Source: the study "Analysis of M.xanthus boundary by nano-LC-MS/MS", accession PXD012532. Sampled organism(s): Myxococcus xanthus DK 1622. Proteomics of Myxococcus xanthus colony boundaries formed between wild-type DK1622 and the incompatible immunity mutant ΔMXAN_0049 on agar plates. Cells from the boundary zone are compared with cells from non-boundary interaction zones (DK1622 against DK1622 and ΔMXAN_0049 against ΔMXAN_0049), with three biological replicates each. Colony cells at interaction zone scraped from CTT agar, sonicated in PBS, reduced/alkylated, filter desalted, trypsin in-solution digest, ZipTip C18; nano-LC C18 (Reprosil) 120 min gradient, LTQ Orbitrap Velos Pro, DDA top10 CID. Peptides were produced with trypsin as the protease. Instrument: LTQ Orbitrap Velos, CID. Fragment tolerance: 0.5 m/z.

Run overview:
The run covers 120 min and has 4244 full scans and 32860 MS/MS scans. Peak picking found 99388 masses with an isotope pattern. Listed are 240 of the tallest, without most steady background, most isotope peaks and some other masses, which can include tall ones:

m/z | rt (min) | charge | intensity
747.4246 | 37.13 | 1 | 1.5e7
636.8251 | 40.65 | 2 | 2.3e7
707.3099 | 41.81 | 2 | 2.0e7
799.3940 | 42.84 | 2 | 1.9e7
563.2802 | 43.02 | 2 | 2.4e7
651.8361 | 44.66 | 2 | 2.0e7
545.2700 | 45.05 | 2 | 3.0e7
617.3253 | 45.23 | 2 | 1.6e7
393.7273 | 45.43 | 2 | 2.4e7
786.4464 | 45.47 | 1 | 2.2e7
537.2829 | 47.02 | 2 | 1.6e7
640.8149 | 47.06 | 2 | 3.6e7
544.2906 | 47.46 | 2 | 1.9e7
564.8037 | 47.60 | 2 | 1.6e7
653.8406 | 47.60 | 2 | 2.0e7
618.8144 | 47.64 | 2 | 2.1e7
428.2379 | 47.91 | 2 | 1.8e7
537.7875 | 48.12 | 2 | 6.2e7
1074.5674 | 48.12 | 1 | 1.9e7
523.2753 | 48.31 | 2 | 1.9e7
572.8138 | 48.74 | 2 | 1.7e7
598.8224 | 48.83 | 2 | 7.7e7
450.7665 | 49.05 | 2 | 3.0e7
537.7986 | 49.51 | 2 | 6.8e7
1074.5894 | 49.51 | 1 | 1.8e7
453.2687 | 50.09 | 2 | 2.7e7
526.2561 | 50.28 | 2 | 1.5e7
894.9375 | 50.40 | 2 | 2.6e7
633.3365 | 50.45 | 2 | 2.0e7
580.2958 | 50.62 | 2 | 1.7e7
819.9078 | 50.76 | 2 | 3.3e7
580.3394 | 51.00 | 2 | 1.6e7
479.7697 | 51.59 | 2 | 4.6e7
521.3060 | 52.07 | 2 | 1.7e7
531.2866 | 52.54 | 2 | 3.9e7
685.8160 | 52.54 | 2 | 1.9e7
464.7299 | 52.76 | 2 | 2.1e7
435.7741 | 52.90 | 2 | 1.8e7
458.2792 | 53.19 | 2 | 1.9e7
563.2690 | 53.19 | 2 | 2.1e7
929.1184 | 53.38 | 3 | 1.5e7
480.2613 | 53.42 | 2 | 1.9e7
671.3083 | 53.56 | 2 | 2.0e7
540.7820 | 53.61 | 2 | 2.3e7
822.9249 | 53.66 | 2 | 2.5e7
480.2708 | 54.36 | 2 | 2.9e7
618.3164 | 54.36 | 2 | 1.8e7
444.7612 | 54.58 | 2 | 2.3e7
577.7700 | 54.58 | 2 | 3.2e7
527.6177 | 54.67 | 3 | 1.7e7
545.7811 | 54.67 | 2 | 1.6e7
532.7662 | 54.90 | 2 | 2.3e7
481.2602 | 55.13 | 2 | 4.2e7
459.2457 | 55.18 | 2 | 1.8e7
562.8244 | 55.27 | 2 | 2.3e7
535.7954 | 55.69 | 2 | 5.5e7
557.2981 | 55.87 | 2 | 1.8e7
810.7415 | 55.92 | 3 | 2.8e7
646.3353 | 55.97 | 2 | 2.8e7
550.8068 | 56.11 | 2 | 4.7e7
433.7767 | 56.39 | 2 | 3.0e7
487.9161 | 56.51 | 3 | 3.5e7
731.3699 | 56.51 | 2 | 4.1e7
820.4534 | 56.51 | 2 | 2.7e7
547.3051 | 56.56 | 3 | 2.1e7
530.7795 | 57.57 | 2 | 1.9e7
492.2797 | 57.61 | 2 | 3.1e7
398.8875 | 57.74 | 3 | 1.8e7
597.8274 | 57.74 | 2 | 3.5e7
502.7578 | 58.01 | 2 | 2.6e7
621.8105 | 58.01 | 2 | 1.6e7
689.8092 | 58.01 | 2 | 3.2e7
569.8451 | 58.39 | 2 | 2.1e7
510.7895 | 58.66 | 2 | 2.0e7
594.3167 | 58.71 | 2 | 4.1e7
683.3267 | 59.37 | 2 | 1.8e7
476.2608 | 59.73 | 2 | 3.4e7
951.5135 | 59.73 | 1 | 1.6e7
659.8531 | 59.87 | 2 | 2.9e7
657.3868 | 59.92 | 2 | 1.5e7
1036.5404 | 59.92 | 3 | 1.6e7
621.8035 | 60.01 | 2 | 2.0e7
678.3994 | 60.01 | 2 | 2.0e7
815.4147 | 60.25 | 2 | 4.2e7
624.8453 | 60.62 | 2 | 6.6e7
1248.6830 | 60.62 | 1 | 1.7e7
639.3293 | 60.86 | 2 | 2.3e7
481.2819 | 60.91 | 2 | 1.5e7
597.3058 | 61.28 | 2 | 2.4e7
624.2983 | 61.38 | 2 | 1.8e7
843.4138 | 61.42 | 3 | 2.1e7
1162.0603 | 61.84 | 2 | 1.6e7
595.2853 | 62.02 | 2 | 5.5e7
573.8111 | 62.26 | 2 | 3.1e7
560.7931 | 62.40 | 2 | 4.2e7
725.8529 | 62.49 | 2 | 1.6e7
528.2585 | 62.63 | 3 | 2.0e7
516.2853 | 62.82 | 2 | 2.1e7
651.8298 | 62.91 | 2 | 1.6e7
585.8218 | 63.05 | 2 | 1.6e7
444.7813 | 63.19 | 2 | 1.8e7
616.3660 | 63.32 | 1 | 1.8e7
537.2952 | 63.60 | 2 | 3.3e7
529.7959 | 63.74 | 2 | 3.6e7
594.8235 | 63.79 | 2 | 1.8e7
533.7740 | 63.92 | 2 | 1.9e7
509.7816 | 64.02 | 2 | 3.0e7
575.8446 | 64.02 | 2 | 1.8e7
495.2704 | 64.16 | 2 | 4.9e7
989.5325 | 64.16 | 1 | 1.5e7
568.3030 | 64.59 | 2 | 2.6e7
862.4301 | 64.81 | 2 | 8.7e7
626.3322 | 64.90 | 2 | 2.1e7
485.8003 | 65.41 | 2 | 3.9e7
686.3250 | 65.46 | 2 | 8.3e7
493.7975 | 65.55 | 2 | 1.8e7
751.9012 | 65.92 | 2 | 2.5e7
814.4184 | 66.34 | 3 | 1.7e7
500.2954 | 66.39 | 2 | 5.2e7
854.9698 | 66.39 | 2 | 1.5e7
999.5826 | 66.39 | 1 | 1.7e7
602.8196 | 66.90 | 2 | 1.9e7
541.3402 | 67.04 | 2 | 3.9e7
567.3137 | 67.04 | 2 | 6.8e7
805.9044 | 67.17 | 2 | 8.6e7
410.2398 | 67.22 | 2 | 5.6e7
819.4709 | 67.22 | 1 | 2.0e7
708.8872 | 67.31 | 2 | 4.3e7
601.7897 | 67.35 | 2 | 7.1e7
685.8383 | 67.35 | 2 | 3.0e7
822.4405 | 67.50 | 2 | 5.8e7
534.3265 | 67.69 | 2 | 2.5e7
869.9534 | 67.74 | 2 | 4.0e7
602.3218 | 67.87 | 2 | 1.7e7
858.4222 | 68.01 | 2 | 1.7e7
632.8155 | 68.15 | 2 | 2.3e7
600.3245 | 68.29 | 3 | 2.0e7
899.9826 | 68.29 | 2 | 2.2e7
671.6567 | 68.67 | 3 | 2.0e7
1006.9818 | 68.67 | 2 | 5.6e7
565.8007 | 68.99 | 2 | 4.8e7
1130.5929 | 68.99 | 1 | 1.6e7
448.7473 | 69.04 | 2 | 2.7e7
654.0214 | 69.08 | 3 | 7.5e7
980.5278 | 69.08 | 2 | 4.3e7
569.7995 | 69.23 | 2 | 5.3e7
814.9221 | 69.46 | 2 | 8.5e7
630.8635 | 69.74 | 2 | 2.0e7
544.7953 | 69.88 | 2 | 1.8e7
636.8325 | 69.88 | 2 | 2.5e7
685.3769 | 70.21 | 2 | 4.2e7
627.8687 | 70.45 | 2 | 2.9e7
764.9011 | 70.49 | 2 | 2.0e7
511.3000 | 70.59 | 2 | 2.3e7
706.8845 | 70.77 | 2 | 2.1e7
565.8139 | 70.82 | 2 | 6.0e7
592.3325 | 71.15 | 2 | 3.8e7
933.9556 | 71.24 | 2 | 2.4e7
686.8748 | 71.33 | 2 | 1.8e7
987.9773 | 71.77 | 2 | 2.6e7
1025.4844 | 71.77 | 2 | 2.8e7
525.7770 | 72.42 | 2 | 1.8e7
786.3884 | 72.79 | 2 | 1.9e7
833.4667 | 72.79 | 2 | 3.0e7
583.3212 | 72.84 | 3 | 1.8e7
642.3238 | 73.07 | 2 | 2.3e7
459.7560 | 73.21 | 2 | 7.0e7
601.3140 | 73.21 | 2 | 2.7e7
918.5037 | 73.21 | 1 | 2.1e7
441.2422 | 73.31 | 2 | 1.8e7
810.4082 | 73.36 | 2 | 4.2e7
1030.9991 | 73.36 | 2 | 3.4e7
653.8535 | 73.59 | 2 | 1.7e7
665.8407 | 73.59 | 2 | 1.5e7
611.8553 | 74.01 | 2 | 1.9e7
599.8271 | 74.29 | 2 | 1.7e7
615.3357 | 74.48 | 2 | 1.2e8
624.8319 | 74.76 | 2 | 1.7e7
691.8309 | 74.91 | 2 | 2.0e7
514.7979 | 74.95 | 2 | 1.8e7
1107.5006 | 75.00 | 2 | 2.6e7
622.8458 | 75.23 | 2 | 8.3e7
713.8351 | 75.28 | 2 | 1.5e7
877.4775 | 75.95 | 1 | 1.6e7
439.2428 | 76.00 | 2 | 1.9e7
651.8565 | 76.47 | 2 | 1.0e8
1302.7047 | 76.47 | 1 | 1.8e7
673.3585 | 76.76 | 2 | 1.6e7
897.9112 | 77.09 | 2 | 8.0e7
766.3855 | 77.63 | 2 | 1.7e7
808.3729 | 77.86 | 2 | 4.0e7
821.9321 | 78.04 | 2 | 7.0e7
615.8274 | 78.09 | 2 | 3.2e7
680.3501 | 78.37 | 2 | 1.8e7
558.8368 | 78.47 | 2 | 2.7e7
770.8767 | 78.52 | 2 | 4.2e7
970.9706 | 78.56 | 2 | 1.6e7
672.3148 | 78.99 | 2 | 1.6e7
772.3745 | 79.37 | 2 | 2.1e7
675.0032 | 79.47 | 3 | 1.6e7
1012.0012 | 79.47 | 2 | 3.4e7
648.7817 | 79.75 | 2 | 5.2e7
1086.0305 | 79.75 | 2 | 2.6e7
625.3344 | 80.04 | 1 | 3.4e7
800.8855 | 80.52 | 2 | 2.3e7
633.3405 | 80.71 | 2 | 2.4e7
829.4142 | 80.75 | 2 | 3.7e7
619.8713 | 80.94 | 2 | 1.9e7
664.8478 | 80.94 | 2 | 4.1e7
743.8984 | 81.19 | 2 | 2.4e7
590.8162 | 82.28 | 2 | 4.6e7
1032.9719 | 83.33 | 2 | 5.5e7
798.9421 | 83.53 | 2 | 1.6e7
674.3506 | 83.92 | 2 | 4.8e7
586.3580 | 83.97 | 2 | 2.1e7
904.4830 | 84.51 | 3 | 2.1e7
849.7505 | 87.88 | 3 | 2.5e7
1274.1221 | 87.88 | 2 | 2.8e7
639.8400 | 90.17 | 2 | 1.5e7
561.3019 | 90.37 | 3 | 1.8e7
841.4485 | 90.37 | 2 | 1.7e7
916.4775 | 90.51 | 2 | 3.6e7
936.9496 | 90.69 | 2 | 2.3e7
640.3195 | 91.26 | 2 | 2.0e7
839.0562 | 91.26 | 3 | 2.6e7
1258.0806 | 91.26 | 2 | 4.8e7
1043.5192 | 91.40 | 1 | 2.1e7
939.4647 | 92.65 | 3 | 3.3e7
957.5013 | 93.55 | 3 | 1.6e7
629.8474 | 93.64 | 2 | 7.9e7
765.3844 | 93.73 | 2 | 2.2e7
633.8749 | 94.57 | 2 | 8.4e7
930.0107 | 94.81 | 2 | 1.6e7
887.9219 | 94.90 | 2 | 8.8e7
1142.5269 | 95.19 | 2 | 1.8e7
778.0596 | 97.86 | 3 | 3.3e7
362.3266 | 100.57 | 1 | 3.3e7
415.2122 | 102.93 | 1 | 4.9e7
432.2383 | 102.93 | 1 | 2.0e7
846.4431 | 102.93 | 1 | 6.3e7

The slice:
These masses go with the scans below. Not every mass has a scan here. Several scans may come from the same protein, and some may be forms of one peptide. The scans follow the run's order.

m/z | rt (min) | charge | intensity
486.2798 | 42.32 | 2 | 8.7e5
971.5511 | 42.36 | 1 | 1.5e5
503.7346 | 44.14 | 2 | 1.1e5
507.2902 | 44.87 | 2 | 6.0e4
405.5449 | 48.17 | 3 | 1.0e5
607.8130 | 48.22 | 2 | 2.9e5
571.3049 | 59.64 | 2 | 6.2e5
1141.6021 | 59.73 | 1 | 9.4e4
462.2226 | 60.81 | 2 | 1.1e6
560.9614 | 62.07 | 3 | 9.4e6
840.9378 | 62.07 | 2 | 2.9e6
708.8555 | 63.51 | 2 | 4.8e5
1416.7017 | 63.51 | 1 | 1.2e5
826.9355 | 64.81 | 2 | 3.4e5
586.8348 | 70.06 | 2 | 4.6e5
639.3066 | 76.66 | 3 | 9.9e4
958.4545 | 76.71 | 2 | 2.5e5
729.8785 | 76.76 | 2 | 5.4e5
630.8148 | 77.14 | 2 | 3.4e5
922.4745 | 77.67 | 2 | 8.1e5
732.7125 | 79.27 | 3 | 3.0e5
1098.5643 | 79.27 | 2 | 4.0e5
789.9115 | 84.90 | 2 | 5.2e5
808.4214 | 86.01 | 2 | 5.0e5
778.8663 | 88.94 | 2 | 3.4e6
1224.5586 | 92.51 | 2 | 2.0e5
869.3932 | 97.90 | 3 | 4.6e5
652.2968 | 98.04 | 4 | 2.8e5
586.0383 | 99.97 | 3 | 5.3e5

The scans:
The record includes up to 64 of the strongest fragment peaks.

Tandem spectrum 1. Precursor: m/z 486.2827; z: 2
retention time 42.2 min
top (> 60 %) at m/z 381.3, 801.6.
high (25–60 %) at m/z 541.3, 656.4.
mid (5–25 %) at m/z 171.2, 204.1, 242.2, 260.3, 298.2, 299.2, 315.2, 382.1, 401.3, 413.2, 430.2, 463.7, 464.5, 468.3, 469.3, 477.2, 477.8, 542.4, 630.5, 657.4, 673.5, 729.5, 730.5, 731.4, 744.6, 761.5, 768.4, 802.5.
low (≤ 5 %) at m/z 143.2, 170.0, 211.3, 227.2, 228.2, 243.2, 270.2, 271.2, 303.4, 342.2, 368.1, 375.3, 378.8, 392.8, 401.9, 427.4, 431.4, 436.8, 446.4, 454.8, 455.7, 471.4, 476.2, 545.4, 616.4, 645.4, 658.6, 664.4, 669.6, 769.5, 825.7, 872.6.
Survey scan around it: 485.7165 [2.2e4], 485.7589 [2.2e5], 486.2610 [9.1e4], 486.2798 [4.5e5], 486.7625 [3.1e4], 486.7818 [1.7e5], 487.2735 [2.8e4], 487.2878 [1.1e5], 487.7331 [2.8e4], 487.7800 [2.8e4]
Candidate peptides:
#1 VAAGGAELVGK 99%
Protein: glutathione transferase (MXAN_1427, Q1DCD9)
Fragment annotation:
204.1: y2
303.4: y3
545.4: y5
616.4: y6
673.5: y7
730.5: y8
801.6: y9
401.3: y9++
872.6: y10
436.8: y10++
171.2: b2
242.2: b3
427.4: b6
669.6: b8
768.4: b9
825.7: b10
143.2: a2
477.2: prec-H2O++
731.4: y8 isotope
769.5: b9 isotope
802.5: y9 isotope

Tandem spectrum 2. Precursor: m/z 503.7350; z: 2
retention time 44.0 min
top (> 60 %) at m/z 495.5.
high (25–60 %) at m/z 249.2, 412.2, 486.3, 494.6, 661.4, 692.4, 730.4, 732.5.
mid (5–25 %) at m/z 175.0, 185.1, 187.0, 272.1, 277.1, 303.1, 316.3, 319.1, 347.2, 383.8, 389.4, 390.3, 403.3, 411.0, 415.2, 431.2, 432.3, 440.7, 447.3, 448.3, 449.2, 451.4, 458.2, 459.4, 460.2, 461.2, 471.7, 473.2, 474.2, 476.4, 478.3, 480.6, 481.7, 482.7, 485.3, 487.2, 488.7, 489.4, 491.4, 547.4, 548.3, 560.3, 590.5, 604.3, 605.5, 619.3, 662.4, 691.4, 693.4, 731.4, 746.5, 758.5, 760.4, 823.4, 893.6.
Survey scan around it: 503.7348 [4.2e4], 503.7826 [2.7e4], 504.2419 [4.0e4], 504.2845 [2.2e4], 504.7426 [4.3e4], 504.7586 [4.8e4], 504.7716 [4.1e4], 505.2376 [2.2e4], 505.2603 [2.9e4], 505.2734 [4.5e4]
Candidate peptides:
#1 DAESGVC[Carbamidomethyl]LR 98%
Protein: histidine kinase (MXAN_0461, Q1DF42)
Fragment annotation:
175.0: y1
448.3: y3
547.4: y4
604.3: y5
691.4: y6
411.0: y7++
187.0: b2
316.3: b3
403.3: b4
460.2: b5
431.2: y3-NH3
494.6: prec-H2O++
449.2: y3 isotope

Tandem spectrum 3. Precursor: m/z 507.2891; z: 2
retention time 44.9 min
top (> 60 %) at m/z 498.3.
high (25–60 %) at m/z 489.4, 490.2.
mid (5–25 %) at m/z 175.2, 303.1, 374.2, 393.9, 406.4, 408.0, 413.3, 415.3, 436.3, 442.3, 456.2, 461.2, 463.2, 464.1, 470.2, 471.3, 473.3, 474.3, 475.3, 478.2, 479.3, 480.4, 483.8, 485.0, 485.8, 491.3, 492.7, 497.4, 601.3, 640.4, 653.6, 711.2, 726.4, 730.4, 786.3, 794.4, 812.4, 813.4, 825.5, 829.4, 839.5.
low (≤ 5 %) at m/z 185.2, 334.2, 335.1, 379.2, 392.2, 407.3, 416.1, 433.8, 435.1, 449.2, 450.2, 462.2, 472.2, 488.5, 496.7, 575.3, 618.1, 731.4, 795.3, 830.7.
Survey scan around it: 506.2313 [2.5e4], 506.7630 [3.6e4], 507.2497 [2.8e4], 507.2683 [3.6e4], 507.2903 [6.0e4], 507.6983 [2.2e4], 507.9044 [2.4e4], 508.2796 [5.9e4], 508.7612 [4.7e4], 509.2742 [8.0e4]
Candidate peptides:
#1 ALVEQVAQR 99%
Protein: PqqD family protein (MXAN_3727, Q1D611)
Fragment annotation:
175.2: y1
303.1: y2
374.2: y3
473.3: y4
601.3: y5
730.4: y6
829.4: y7
415.3: y7++
185.2: b2
413.3: b4
640.4: b6
839.5: b8
456.2: y4-NH3
812.4: y7-NH3
498.3: prec-H2O++
731.4: y6 isotope
813.4: y7-NH3 isotope

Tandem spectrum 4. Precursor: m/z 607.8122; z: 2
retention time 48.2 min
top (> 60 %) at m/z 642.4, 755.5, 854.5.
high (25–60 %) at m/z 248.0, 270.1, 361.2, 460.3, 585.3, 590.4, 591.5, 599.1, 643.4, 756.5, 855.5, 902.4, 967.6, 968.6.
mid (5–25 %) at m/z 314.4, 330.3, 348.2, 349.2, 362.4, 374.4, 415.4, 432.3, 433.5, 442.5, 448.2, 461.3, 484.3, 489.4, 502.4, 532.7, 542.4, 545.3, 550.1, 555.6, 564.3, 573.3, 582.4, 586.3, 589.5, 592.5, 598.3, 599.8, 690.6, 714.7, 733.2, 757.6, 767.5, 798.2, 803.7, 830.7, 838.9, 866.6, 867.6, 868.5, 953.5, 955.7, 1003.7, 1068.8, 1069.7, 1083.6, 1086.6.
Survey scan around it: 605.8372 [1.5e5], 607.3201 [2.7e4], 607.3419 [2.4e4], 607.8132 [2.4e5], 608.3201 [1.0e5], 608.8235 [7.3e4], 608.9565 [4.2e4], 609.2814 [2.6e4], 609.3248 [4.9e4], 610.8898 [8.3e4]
Candidate peptides:
#1 SC[Carbamidomethyl]IVLGHVSDK 99%
Protein: Isoleucine--tRNA ligase (ileS, Q1CZ22)
Fragment annotation:
349.2: y3
448.2: y4
585.3: y5
642.4: y6
755.5: y7
854.5: y8
967.6: y9
484.3: y9++
248.0: b2
361.2: b3
460.3: b4
573.3: b5
767.5: b7
866.6: b8
953.5: b9
442.5: b4-H2O
432.3: a4
599.1: prec-H2O++
362.4: b3 isotope
586.3: y5 isotope
643.4: y6 isotope
756.5: y7 isotope
855.5: y8 isotope
867.6: b8 isotope
968.6: y9 isotope

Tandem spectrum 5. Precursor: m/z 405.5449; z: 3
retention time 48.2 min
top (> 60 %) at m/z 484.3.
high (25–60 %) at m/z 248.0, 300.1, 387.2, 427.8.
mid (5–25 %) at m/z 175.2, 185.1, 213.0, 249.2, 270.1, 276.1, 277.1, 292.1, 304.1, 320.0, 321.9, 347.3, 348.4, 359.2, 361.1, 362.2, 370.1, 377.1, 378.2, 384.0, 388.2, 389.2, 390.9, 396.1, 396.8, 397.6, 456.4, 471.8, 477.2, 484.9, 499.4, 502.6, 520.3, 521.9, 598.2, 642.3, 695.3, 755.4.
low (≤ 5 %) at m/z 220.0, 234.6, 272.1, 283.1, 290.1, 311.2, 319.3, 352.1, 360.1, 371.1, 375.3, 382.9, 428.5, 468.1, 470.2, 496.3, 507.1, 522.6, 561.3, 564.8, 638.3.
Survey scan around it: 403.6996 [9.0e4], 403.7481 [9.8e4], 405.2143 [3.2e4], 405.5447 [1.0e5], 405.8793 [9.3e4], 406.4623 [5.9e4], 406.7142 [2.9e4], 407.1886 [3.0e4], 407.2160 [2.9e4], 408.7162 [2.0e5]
The same neutral mass as scan 4, at another charge and at about the same time. The peaks in common include scan 4's b2, b3, y6, y7 and y9++.
Candidate peptides:
#1 SC[Carbamidomethyl]IVLGHVSDK 98%
Protein: Isoleucine--tRNA ligase (ileS, Q1CZ22)
Fragment annotation:
642.3: y6
755.4: y7
378.2: y7++
427.8: y8++
484.3: y9++
248.0: b2
361.1: b3
220.0: a2

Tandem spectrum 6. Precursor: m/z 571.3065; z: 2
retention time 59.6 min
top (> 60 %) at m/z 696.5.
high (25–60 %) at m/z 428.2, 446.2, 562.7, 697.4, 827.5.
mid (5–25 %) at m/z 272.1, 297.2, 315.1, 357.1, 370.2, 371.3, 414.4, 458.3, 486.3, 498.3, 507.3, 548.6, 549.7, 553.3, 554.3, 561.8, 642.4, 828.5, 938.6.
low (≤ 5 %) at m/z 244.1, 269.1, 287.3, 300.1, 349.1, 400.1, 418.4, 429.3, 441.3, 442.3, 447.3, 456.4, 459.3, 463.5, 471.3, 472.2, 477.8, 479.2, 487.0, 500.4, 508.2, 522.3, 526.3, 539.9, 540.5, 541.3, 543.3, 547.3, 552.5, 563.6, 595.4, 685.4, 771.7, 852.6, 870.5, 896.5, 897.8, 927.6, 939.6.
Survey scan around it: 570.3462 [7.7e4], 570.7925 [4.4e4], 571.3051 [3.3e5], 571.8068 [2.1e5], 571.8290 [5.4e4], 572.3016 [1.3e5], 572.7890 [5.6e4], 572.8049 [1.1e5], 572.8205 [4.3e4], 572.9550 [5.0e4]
Candidate peptides:
#1 GASVMPVEVPR 99%
Protein: Isoleucine--tRNA ligase (ileS, Q1CZ22)
Fragment annotation:
272.1: y2
371.3: y3
500.4: y4
696.5: y6
827.5: y7
507.3: y9++
315.1: b4
446.2: b5
543.3: b6
642.4: b7
870.5: b9
297.2: b4-H2O
428.2: b5-H2O
287.3: a4
429.3: b5-H2O isotope
447.3: b5 isotope
697.4: y6 isotope
828.5: y7 isotope

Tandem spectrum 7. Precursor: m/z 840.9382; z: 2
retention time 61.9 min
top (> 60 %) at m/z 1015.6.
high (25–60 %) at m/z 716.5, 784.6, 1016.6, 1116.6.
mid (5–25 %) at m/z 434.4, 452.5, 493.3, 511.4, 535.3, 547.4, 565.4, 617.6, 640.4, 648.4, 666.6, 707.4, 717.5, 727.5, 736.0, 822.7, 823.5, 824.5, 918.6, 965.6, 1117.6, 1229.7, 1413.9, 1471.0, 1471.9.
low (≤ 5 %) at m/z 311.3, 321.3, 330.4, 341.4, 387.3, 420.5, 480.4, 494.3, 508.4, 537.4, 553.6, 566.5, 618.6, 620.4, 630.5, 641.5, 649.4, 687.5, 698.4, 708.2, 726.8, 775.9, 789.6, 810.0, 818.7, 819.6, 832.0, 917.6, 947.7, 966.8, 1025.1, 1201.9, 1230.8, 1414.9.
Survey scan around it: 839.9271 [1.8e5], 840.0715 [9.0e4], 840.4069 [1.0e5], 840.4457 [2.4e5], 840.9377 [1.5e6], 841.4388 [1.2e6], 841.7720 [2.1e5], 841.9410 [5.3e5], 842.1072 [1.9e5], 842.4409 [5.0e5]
Candidate peptides:
#1 LPGPSLTPSDVHAYAR 99%
Protein: glutathione transferase (MXAN_1427, Q1DCD9)
Fragment annotation:
480.4: y4
716.5: y6
918.6: y8
1015.6: y9
508.4: y9++
1116.6: y10
1229.7: y11
707.4: y13++
736.0: y14++
784.6: y15++
452.5: b5
565.4: b6
965.6: b10
1201.9: b12
434.4: b5-H2O
547.4: b6-H2O
648.4: b7-H2O
537.4: a6
832.0: prec-H2O++
566.5: b6 isotope
649.4: b7-H2O isotope
717.5: y6 isotope
1016.6: y9 isotope
1117.6: y10 isotope
1230.8: y11 isotope

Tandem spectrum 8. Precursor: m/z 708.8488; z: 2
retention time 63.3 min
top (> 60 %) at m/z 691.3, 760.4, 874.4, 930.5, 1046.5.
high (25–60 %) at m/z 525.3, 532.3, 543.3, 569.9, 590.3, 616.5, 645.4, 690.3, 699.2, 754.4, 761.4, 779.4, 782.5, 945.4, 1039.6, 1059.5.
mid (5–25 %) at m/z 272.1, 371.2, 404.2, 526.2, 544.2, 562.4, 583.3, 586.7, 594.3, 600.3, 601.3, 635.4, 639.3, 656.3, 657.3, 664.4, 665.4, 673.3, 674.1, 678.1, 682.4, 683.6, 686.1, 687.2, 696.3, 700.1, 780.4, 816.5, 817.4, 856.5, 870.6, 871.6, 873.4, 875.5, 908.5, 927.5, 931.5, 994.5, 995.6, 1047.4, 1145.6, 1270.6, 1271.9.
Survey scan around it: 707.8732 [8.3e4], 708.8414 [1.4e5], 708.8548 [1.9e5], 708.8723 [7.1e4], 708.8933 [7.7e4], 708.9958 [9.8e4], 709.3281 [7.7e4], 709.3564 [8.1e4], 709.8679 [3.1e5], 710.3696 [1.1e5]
Candidate peptides:
#1 EDLEGLDIQEGAK 99%
Protein: Isoleucine--tRNA ligase (ileS, Q1CZ22)
Fragment annotation:
404.2: y4
532.3: y5
645.4: y6
760.4: y7
873.4: y8
930.5: y9
1059.5: y10
544.2: b5
657.3: b6
1270.6: b12
856.5: y8-NH3
639.3: b6-H2O
754.4: b7-H2O
761.4: y7 isotope
931.5: y9 isotope

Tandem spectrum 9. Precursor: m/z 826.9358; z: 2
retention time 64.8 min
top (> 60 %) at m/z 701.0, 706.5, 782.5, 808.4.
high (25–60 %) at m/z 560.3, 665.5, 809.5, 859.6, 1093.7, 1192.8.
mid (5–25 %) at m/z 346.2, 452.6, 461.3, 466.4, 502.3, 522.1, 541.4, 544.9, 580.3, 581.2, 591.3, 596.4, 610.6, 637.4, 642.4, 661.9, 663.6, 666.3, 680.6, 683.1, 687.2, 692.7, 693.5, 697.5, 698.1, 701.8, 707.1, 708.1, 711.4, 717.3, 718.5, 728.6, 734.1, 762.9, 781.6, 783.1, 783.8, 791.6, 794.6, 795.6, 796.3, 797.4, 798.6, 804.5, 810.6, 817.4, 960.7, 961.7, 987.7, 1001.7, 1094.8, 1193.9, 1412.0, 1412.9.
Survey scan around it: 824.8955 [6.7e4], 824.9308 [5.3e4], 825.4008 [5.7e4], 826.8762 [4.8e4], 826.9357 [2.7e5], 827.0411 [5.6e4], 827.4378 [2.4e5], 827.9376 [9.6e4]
Candidate peptides:
#1 KLPGPSLTPSDVHAYA 99%
Protein: glutathione transferase (MXAN_1427, Q1DCD9)
Fragment annotation:
461.3: y4
560.3: y5
859.6: y8
1412.0: y14
706.5: y14++
580.3: b6
693.5: b7
794.6: b8
1093.7: b11
1192.8: b12
701.0: b14++
782.5: b15++
961.7: b10-NH3
665.5: a7 or b13++
960.7: y9 or b10-H2O
581.2: b6 isotope
1094.8: b11 isotope
1193.9: b12 isotope
1412.9: y14 isotope

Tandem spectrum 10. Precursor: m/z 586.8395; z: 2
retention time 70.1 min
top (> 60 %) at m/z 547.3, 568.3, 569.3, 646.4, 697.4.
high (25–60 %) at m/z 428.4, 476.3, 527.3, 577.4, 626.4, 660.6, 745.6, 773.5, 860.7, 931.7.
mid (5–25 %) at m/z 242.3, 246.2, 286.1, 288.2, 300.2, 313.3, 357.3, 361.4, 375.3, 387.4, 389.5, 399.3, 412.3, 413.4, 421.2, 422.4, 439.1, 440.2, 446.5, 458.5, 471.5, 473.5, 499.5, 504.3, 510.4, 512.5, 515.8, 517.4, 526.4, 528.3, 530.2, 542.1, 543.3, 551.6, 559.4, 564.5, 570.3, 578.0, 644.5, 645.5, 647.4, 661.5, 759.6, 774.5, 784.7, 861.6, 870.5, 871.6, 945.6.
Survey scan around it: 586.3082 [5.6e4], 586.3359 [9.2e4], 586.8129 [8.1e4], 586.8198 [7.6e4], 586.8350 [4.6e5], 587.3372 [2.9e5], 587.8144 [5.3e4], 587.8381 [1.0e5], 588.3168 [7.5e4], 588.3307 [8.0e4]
Candidate peptides:
#1 AAVADVVASTLR 99%
Protein: histidine kinase (MXAN_0461, Q1DF42)
Fragment annotation:
288.2: y2
476.3: y4
547.3: y5
646.4: y6
745.6: y7
860.7: y8
931.7: y9
551.6: y11++
242.3: b3
313.3: b4
428.4: b5
527.3: b6
626.4: b7
697.4: b8
577.4: prec-H2O++
528.3: b6 isotope
647.4: y6 isotope
861.6: y8 isotope

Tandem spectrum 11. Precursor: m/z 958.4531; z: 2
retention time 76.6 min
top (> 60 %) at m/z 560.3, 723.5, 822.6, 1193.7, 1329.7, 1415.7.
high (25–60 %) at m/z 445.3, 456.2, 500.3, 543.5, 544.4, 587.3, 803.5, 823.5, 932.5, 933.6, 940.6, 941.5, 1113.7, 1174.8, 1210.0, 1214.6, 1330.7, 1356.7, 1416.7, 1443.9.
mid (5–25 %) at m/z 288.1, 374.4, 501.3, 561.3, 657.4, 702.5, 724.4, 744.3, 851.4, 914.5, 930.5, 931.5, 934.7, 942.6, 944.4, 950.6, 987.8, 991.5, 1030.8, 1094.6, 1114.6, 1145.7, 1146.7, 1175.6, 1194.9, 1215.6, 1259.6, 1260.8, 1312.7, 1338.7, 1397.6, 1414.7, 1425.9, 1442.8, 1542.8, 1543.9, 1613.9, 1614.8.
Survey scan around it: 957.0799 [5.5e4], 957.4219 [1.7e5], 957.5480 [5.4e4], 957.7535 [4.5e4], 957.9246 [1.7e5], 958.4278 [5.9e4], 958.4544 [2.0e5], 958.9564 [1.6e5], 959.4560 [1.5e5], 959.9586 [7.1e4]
Candidate peptides:
#1 DVTSALDTYQVYDAAQR 99%
Protein: Isoleucine--tRNA ligase (ileS, Q1CZ22)
Fragment annotation:
374.4: y3
445.3: y4
560.3: y5
723.5: y6
822.6: y7
950.6: y8
1113.7: y9
1214.6: y10
1329.7: y11
1442.8: y12
851.4: y15++
587.3: b6
702.5: b7
803.5: b8
1094.6: b10
1193.7: b11
1356.7: b12
1542.8: b14
1613.9: b15
933.6: y8-NH3
1312.7: y11-NH3
456.2: b5-H2O
1338.7: b12-H2O
288.1: a3
561.3: y5 isotope
724.4: y6 isotope
823.5: y7 isotope
934.7: y8-NH3 isotope
1114.6: y9 isotope
1215.6: y10 isotope
1330.7: y11 isotope
1543.9: b14 isotope
1614.8: b15 isotope

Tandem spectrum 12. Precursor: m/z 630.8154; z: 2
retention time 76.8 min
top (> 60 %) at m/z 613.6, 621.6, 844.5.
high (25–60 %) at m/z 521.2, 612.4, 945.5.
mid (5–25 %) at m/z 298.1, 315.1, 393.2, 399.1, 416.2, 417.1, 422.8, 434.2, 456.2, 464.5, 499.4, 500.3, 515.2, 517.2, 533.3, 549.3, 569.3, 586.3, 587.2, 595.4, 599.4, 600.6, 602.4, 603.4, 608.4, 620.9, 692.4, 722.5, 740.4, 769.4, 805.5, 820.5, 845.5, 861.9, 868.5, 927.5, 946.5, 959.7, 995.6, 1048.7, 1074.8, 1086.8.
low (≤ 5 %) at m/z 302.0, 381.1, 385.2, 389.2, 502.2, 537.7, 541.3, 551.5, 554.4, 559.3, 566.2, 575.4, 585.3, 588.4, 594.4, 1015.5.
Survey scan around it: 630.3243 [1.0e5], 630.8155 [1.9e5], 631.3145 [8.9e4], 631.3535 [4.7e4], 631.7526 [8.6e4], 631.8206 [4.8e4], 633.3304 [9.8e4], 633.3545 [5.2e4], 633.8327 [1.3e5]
Candidate peptides:
#1 ADDDPLIQFAR 99%
Protein: Isoleucine--tRNA ligase (ileS, Q1CZ22)
Fragment annotation:
393.2: y3
521.2: y4
844.5: y7
422.8: y7++
595.4: y10++
302.0: b3
417.1: b4
740.4: b7
868.5: b8
1015.5: b9
586.3: y10-H2O++
399.1: b4-H2O
389.2: a4
621.6: prec-H2O++
845.5: y7 isotope

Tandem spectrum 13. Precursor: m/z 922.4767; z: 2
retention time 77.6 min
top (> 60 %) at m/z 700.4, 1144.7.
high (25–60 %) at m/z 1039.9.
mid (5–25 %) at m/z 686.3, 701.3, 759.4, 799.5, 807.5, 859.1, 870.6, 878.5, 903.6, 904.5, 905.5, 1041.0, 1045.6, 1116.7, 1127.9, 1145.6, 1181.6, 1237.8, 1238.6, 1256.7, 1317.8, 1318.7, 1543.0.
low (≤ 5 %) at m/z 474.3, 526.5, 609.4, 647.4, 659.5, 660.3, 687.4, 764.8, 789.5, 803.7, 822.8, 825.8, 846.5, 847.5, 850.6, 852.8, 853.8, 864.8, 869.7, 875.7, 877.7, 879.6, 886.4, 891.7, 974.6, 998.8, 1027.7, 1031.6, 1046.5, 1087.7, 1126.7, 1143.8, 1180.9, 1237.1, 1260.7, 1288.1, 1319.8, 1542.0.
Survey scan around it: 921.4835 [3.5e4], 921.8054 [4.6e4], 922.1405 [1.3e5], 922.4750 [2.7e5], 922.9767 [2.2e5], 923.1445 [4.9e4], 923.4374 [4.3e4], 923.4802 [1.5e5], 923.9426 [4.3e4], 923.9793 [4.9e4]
Candidate peptides:
#1 EVVFIEEQAVPEGIER 99%
Protein: Acetyltransferase, GNAT family (MXAN_3054, Q1D7W1)
Fragment annotation:
474.3: y4
700.4: y6
799.5: y7
870.6: y8
1256.7: y11
846.5: b7
974.6: b8
1045.6: b9
1144.7: b10
1027.7: b9-H2O
1126.7: b10-H2O
1116.7: a10
701.3: y6 isotope
1046.5: b9 isotope
1145.6: b10 isotope

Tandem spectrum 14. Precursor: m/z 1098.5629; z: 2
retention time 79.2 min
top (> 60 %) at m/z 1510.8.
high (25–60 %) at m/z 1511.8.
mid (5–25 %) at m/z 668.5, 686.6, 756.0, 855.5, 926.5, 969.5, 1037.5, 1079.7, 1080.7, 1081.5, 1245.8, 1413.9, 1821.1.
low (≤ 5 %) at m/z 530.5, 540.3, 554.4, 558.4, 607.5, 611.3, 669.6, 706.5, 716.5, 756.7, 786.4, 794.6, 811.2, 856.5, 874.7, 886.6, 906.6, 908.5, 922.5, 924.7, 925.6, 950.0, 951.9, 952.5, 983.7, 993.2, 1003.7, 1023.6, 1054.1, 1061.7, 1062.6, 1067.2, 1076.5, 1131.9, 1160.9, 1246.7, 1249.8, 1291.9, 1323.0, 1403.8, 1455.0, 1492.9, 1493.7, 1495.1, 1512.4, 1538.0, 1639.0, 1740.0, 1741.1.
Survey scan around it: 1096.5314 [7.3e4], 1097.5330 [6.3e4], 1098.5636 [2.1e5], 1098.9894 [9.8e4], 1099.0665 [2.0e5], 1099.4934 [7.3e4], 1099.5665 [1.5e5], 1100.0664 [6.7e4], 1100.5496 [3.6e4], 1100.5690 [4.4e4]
Candidate peptides:
#1 LVMLTQPPANQEGTWGQIGR 99%
Protein: Acetyltransferase, GNAT family (MXAN_3054, Q1D7W1)
Fragment annotation:
716.5: y6
874.7: y8
1003.7: y9
1245.8: y11
1413.9: y13
1510.8: y14
756.0: y14++
1740.0: y16
558.4: b5
686.6: b6
951.9: b9
1323.0: b12
1492.9: y14-H2O
668.5: b6-H2O
1246.7: y11 isotope
1511.8: y14 isotope

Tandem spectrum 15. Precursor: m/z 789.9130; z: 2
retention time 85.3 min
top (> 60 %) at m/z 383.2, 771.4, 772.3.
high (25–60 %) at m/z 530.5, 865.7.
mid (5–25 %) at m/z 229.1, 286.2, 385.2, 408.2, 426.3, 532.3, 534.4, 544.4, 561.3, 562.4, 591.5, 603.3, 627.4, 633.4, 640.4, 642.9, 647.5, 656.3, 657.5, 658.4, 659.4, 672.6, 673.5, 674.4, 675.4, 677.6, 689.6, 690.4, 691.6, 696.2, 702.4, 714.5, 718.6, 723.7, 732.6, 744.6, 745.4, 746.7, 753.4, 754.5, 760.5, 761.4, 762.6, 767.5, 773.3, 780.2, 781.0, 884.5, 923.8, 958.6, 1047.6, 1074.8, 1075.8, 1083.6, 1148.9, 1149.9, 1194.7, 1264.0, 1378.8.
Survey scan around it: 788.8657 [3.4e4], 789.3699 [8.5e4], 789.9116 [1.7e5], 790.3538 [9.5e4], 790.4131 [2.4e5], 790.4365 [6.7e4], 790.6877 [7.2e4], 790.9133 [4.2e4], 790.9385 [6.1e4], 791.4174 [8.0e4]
Candidate peptides:
#1 TVDDPSVYVAFPLR 99%
Protein: Isoleucine--tRNA ligase (ileS, Q1CZ22)
Fragment annotation:
385.2: y3
532.3: y4
603.3: y5
702.4: y6
865.7: y7
1378.8: y12
714.5: b7
1047.6: b10
1194.7: b11
696.2: b7-H2O
958.6: b9-H2O

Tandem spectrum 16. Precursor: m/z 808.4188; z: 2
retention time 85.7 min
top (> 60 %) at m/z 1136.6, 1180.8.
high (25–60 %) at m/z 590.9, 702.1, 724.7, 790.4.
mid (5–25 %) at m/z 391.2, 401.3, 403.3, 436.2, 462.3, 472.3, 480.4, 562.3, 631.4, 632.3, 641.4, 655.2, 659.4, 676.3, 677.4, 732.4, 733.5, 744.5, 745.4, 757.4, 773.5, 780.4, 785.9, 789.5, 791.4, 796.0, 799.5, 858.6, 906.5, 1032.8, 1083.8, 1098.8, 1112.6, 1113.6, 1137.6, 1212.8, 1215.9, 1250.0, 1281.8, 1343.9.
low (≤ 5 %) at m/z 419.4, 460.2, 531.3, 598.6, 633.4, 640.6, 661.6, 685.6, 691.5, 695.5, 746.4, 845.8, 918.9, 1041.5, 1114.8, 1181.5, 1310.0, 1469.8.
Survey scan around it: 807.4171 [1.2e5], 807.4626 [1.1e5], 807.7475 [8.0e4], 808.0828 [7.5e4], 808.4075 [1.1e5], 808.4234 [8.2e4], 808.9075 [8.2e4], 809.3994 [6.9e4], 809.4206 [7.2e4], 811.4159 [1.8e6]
Candidate peptides:
#1 GNYTPPEIILDEVR 99%
Protein: Isoleucine--tRNA ligase (ileS, Q1CZ22)
Fragment annotation:
403.3: y3
631.4: y5
744.5: y6
1083.8: y9
1180.8: y10
590.9: y10++
1281.8: y11
641.4: y11++
436.2: b4
1098.8: b10
419.4: b4-NH3
799.5: prec-H2O++

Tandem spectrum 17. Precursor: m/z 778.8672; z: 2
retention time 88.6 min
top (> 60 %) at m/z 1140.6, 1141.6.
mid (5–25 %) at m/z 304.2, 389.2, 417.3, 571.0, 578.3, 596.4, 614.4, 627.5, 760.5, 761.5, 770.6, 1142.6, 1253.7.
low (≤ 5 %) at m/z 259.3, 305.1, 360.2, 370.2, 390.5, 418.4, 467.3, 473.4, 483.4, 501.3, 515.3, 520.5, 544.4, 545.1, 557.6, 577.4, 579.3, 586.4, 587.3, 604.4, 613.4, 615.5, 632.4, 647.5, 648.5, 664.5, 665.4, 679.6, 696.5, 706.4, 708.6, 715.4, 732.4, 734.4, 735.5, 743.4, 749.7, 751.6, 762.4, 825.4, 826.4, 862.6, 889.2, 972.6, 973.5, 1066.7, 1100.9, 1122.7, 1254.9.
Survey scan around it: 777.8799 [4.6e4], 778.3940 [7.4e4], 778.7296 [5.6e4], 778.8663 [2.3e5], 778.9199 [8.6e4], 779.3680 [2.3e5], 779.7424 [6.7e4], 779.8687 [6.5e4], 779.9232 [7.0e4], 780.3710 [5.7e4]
Candidate peptides:
#1 FGVIPAFEDDDGFK 75%
Protein: glutathione transferase (MXAN_1427, Q1DCD9), if the peptide is right
Fragment annotation:
825.4: y7
972.6: y8
1140.6: y10
571.0: y10++
1253.7: y11
627.5: y11++
304.2: b3
417.3: b4
732.4: b7
389.2: a4
418.4: b4 isotope
826.4: y7 isotope
973.5: y8 isotope
1141.6: y10 isotope
1254.9: y11 isotope

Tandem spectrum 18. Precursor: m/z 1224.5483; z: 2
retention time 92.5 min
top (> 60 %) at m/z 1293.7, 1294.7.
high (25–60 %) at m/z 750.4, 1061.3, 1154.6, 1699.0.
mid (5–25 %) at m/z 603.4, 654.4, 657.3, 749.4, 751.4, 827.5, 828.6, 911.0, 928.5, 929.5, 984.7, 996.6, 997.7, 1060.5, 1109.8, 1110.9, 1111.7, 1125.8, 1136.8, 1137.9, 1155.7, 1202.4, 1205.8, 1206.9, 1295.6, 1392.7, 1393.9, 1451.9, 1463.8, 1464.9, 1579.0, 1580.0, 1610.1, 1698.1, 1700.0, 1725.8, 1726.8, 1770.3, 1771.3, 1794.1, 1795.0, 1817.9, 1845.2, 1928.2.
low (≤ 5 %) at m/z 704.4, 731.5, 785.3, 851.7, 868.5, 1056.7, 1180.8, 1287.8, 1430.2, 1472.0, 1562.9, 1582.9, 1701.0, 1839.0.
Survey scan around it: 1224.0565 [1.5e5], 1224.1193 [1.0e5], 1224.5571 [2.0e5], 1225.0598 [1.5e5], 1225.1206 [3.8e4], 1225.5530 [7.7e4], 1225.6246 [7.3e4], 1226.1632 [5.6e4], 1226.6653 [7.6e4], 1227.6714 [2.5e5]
Candidate peptides:
#1 PETPPSLFDAVPAEMDFPSDER picked at isotope +1 90%
Protein: Isoleucine--tRNA ligase (ileS, Q1CZ22)
Fragment annotation:
603.4: y5
750.4: y6
996.6: y8
1125.8: y9
1293.7: y11
1392.7: y12
1463.8: y13
1725.8: y15
1839.0: y16
1060.5: y19++
984.7: b9
1154.6: b11
1451.9: b14
1582.9: b15
1698.1: b16
1845.2: b17
911.0: y16-H2O++
704.4: b7-H2O
1136.8: b11-H2O
751.4: y6 isotope
997.7: y8 isotope
1137.9: b11-H2O isotope
1155.7: b11 isotope
1294.7: y11 isotope
1393.9: y12 isotope
1464.9: y13 isotope

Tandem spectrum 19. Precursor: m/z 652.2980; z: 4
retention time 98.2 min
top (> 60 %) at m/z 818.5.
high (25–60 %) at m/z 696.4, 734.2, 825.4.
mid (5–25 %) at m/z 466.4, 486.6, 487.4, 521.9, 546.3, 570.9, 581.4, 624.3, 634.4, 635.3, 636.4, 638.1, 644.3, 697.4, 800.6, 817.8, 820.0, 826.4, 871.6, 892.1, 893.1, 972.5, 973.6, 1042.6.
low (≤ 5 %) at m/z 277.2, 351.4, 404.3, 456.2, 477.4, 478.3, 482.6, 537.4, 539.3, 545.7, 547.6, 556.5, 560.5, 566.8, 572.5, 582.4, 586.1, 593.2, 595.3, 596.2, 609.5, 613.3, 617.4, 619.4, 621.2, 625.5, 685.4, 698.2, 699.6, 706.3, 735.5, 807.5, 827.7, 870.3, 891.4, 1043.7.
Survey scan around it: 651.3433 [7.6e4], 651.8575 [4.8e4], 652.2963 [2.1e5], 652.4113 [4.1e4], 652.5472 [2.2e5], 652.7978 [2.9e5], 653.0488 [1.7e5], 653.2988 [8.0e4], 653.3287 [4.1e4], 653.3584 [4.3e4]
Candidate peptides:
#1 SPAYMEHHPFGVIPAFEDDDGFK 90%
Protein: glutathione transferase (MXAN_1427, Q1DCD9)
Fragment annotation:
351.4: y3
466.4: y4
581.4: y5
696.4: y6
825.4: y7
972.5: y8
570.9: y10++
827.7: y15++
734.2: b13++
817.8: b15++
277.2: y2-NH3
582.4: y5 isotope
697.4: y6 isotope
826.4: y7 isotope
973.6: y8 isotope

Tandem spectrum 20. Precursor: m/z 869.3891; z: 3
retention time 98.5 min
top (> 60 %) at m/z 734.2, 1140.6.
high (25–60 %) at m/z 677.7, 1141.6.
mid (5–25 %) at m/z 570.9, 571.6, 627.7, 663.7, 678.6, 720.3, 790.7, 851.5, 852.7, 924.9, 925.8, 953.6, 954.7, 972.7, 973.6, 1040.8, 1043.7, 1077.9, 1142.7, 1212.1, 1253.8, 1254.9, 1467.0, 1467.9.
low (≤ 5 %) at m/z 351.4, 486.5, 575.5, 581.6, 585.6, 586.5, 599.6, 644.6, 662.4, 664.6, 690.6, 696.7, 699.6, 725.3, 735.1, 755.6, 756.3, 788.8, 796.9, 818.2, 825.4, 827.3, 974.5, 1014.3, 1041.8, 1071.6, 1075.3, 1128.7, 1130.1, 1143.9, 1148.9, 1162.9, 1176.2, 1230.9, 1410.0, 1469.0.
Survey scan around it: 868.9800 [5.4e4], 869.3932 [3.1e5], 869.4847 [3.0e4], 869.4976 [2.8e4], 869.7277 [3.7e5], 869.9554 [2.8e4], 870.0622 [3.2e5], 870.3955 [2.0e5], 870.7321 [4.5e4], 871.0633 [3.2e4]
The same neutral mass as scan 19, at another charge and at about the same time. Recurring here: that scan's b13++, b15++, y3, y5, y7, y8 and y10++.
Candidate peptides:
#1 SPAYMEHHPFGVIPAFEDDDGFK 99%
Protein: glutathione transferase (MXAN_1427, Q1DCD9)
Fragment annotation:
351.4: y3
581.6: y5
825.4: y7
972.7: y8
1043.7: y9
1140.6: y10
570.9: y10++
1253.8: y11
1410.0: y13
1176.2: y20++
953.6: b8
1467.0: b13
734.2: b13++
818.2: b15++
1128.7: b20++
1230.9: b22++
1141.6: y10 isotope
1467.9: b13 isotope

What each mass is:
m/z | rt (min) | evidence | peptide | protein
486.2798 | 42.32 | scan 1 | VAAGGAELVGK | glutathione transferase (Q1DCD9)
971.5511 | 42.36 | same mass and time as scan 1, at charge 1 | VAAGGAELVGK | glutathione transferase (Q1DCD9)
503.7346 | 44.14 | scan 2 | DAESGVC[Carbamidomethyl]LR | histidine kinase (Q1DF42)
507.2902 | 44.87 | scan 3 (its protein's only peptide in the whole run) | ALVEQVAQR | PqqD family protein (Q1D611) (rests on one peptide)
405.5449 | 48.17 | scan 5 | SC[Carbamidomethyl]IVLGHVSDK | ileS
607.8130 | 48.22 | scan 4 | SC[Carbamidomethyl]IVLGHVSDK | ileS
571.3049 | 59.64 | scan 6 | GASVMPVEVPR | ileS
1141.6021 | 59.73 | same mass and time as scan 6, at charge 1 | GASVMPVEVPR | ileS
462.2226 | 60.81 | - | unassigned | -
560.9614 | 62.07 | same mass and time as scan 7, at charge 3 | LPGPSLTPSDVHAYAR | glutathione transferase (Q1DCD9)
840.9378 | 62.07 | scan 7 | LPGPSLTPSDVHAYAR | glutathione transferase (Q1DCD9)
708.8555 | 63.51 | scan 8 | EDLEGLDIQEGAK | ileS
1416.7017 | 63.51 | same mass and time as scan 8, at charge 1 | EDLEGLDIQEGAK | ileS
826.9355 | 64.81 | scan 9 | KLPGPSLTPSDVHAYA | glutathione transferase (Q1DCD9)
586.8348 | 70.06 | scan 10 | AAVADVVASTLR | histidine kinase (Q1DF42)
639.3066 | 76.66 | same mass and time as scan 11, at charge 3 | DVTSALDTYQVYDAAQR | ileS
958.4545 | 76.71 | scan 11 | DVTSALDTYQVYDAAQR | ileS
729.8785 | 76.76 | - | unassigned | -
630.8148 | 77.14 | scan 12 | ADDDPLIQFAR | ileS
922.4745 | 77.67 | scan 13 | EVVFIEEQAVPEGIER | Acetyltransferase, GNAT family (Q1D7W1)
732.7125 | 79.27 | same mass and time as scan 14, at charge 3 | LVMLTQPPANQEGTWGQIGR | Acetyltransferase, GNAT family (Q1D7W1)
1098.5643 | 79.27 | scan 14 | LVMLTQPPANQEGTWGQIGR | Acetyltransferase, GNAT family (Q1D7W1)
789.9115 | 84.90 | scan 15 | TVDDPSVYVAFPLR | ileS
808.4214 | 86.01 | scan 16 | GNYTPPEIILDEVR | ileS
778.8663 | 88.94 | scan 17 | FGVIPAFEDDDGFK (uncertain) | glutathione transferase (Q1DCD9), if the peptide is right
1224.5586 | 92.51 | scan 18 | PETPPSLFDAVPAEMDFPSDER picked at isotope +1 | ileS
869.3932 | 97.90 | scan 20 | SPAYMEHHPFGVIPAFEDDDGFK | glutathione transferase (Q1DCD9)
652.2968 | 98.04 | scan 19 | SPAYMEHHPFGVIPAFEDDDGFK | glutathione transferase (Q1DCD9)
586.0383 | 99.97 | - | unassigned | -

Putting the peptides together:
- Scans 1, 7, 9, 19 and 20: 4 peptides of glutathione transferase (MXAN_1427, Q1DCD9). These scans cover residues 40-62, 76-92 and 175-185 of its 208 residues. Scan 17 may belong here too.
- Scans 2 and 10: 2 peptides of histidine kinase (MXAN_0461, Q1DF42). These scans cover residues 12-23 and 154-162 of its 242 residues.
- Scans 4, 5, 6, 8, 11, 12, 15, 16 and 18: 8 peptides of Isoleucine--tRNA ligase (ileS, Q1CZ22). These scans cover residues 2-23, 207-220, 424-434, 647-657, 667-680, 705-717, 763-773 and 889-905 of its 1247 residues.
- Scans 13 and 14: 2 peptides of Acetyltransferase, GNAT family (MXAN_3054, Q1D7W1). These scans cover residues 30-45 and 69-88 of its 158 residues.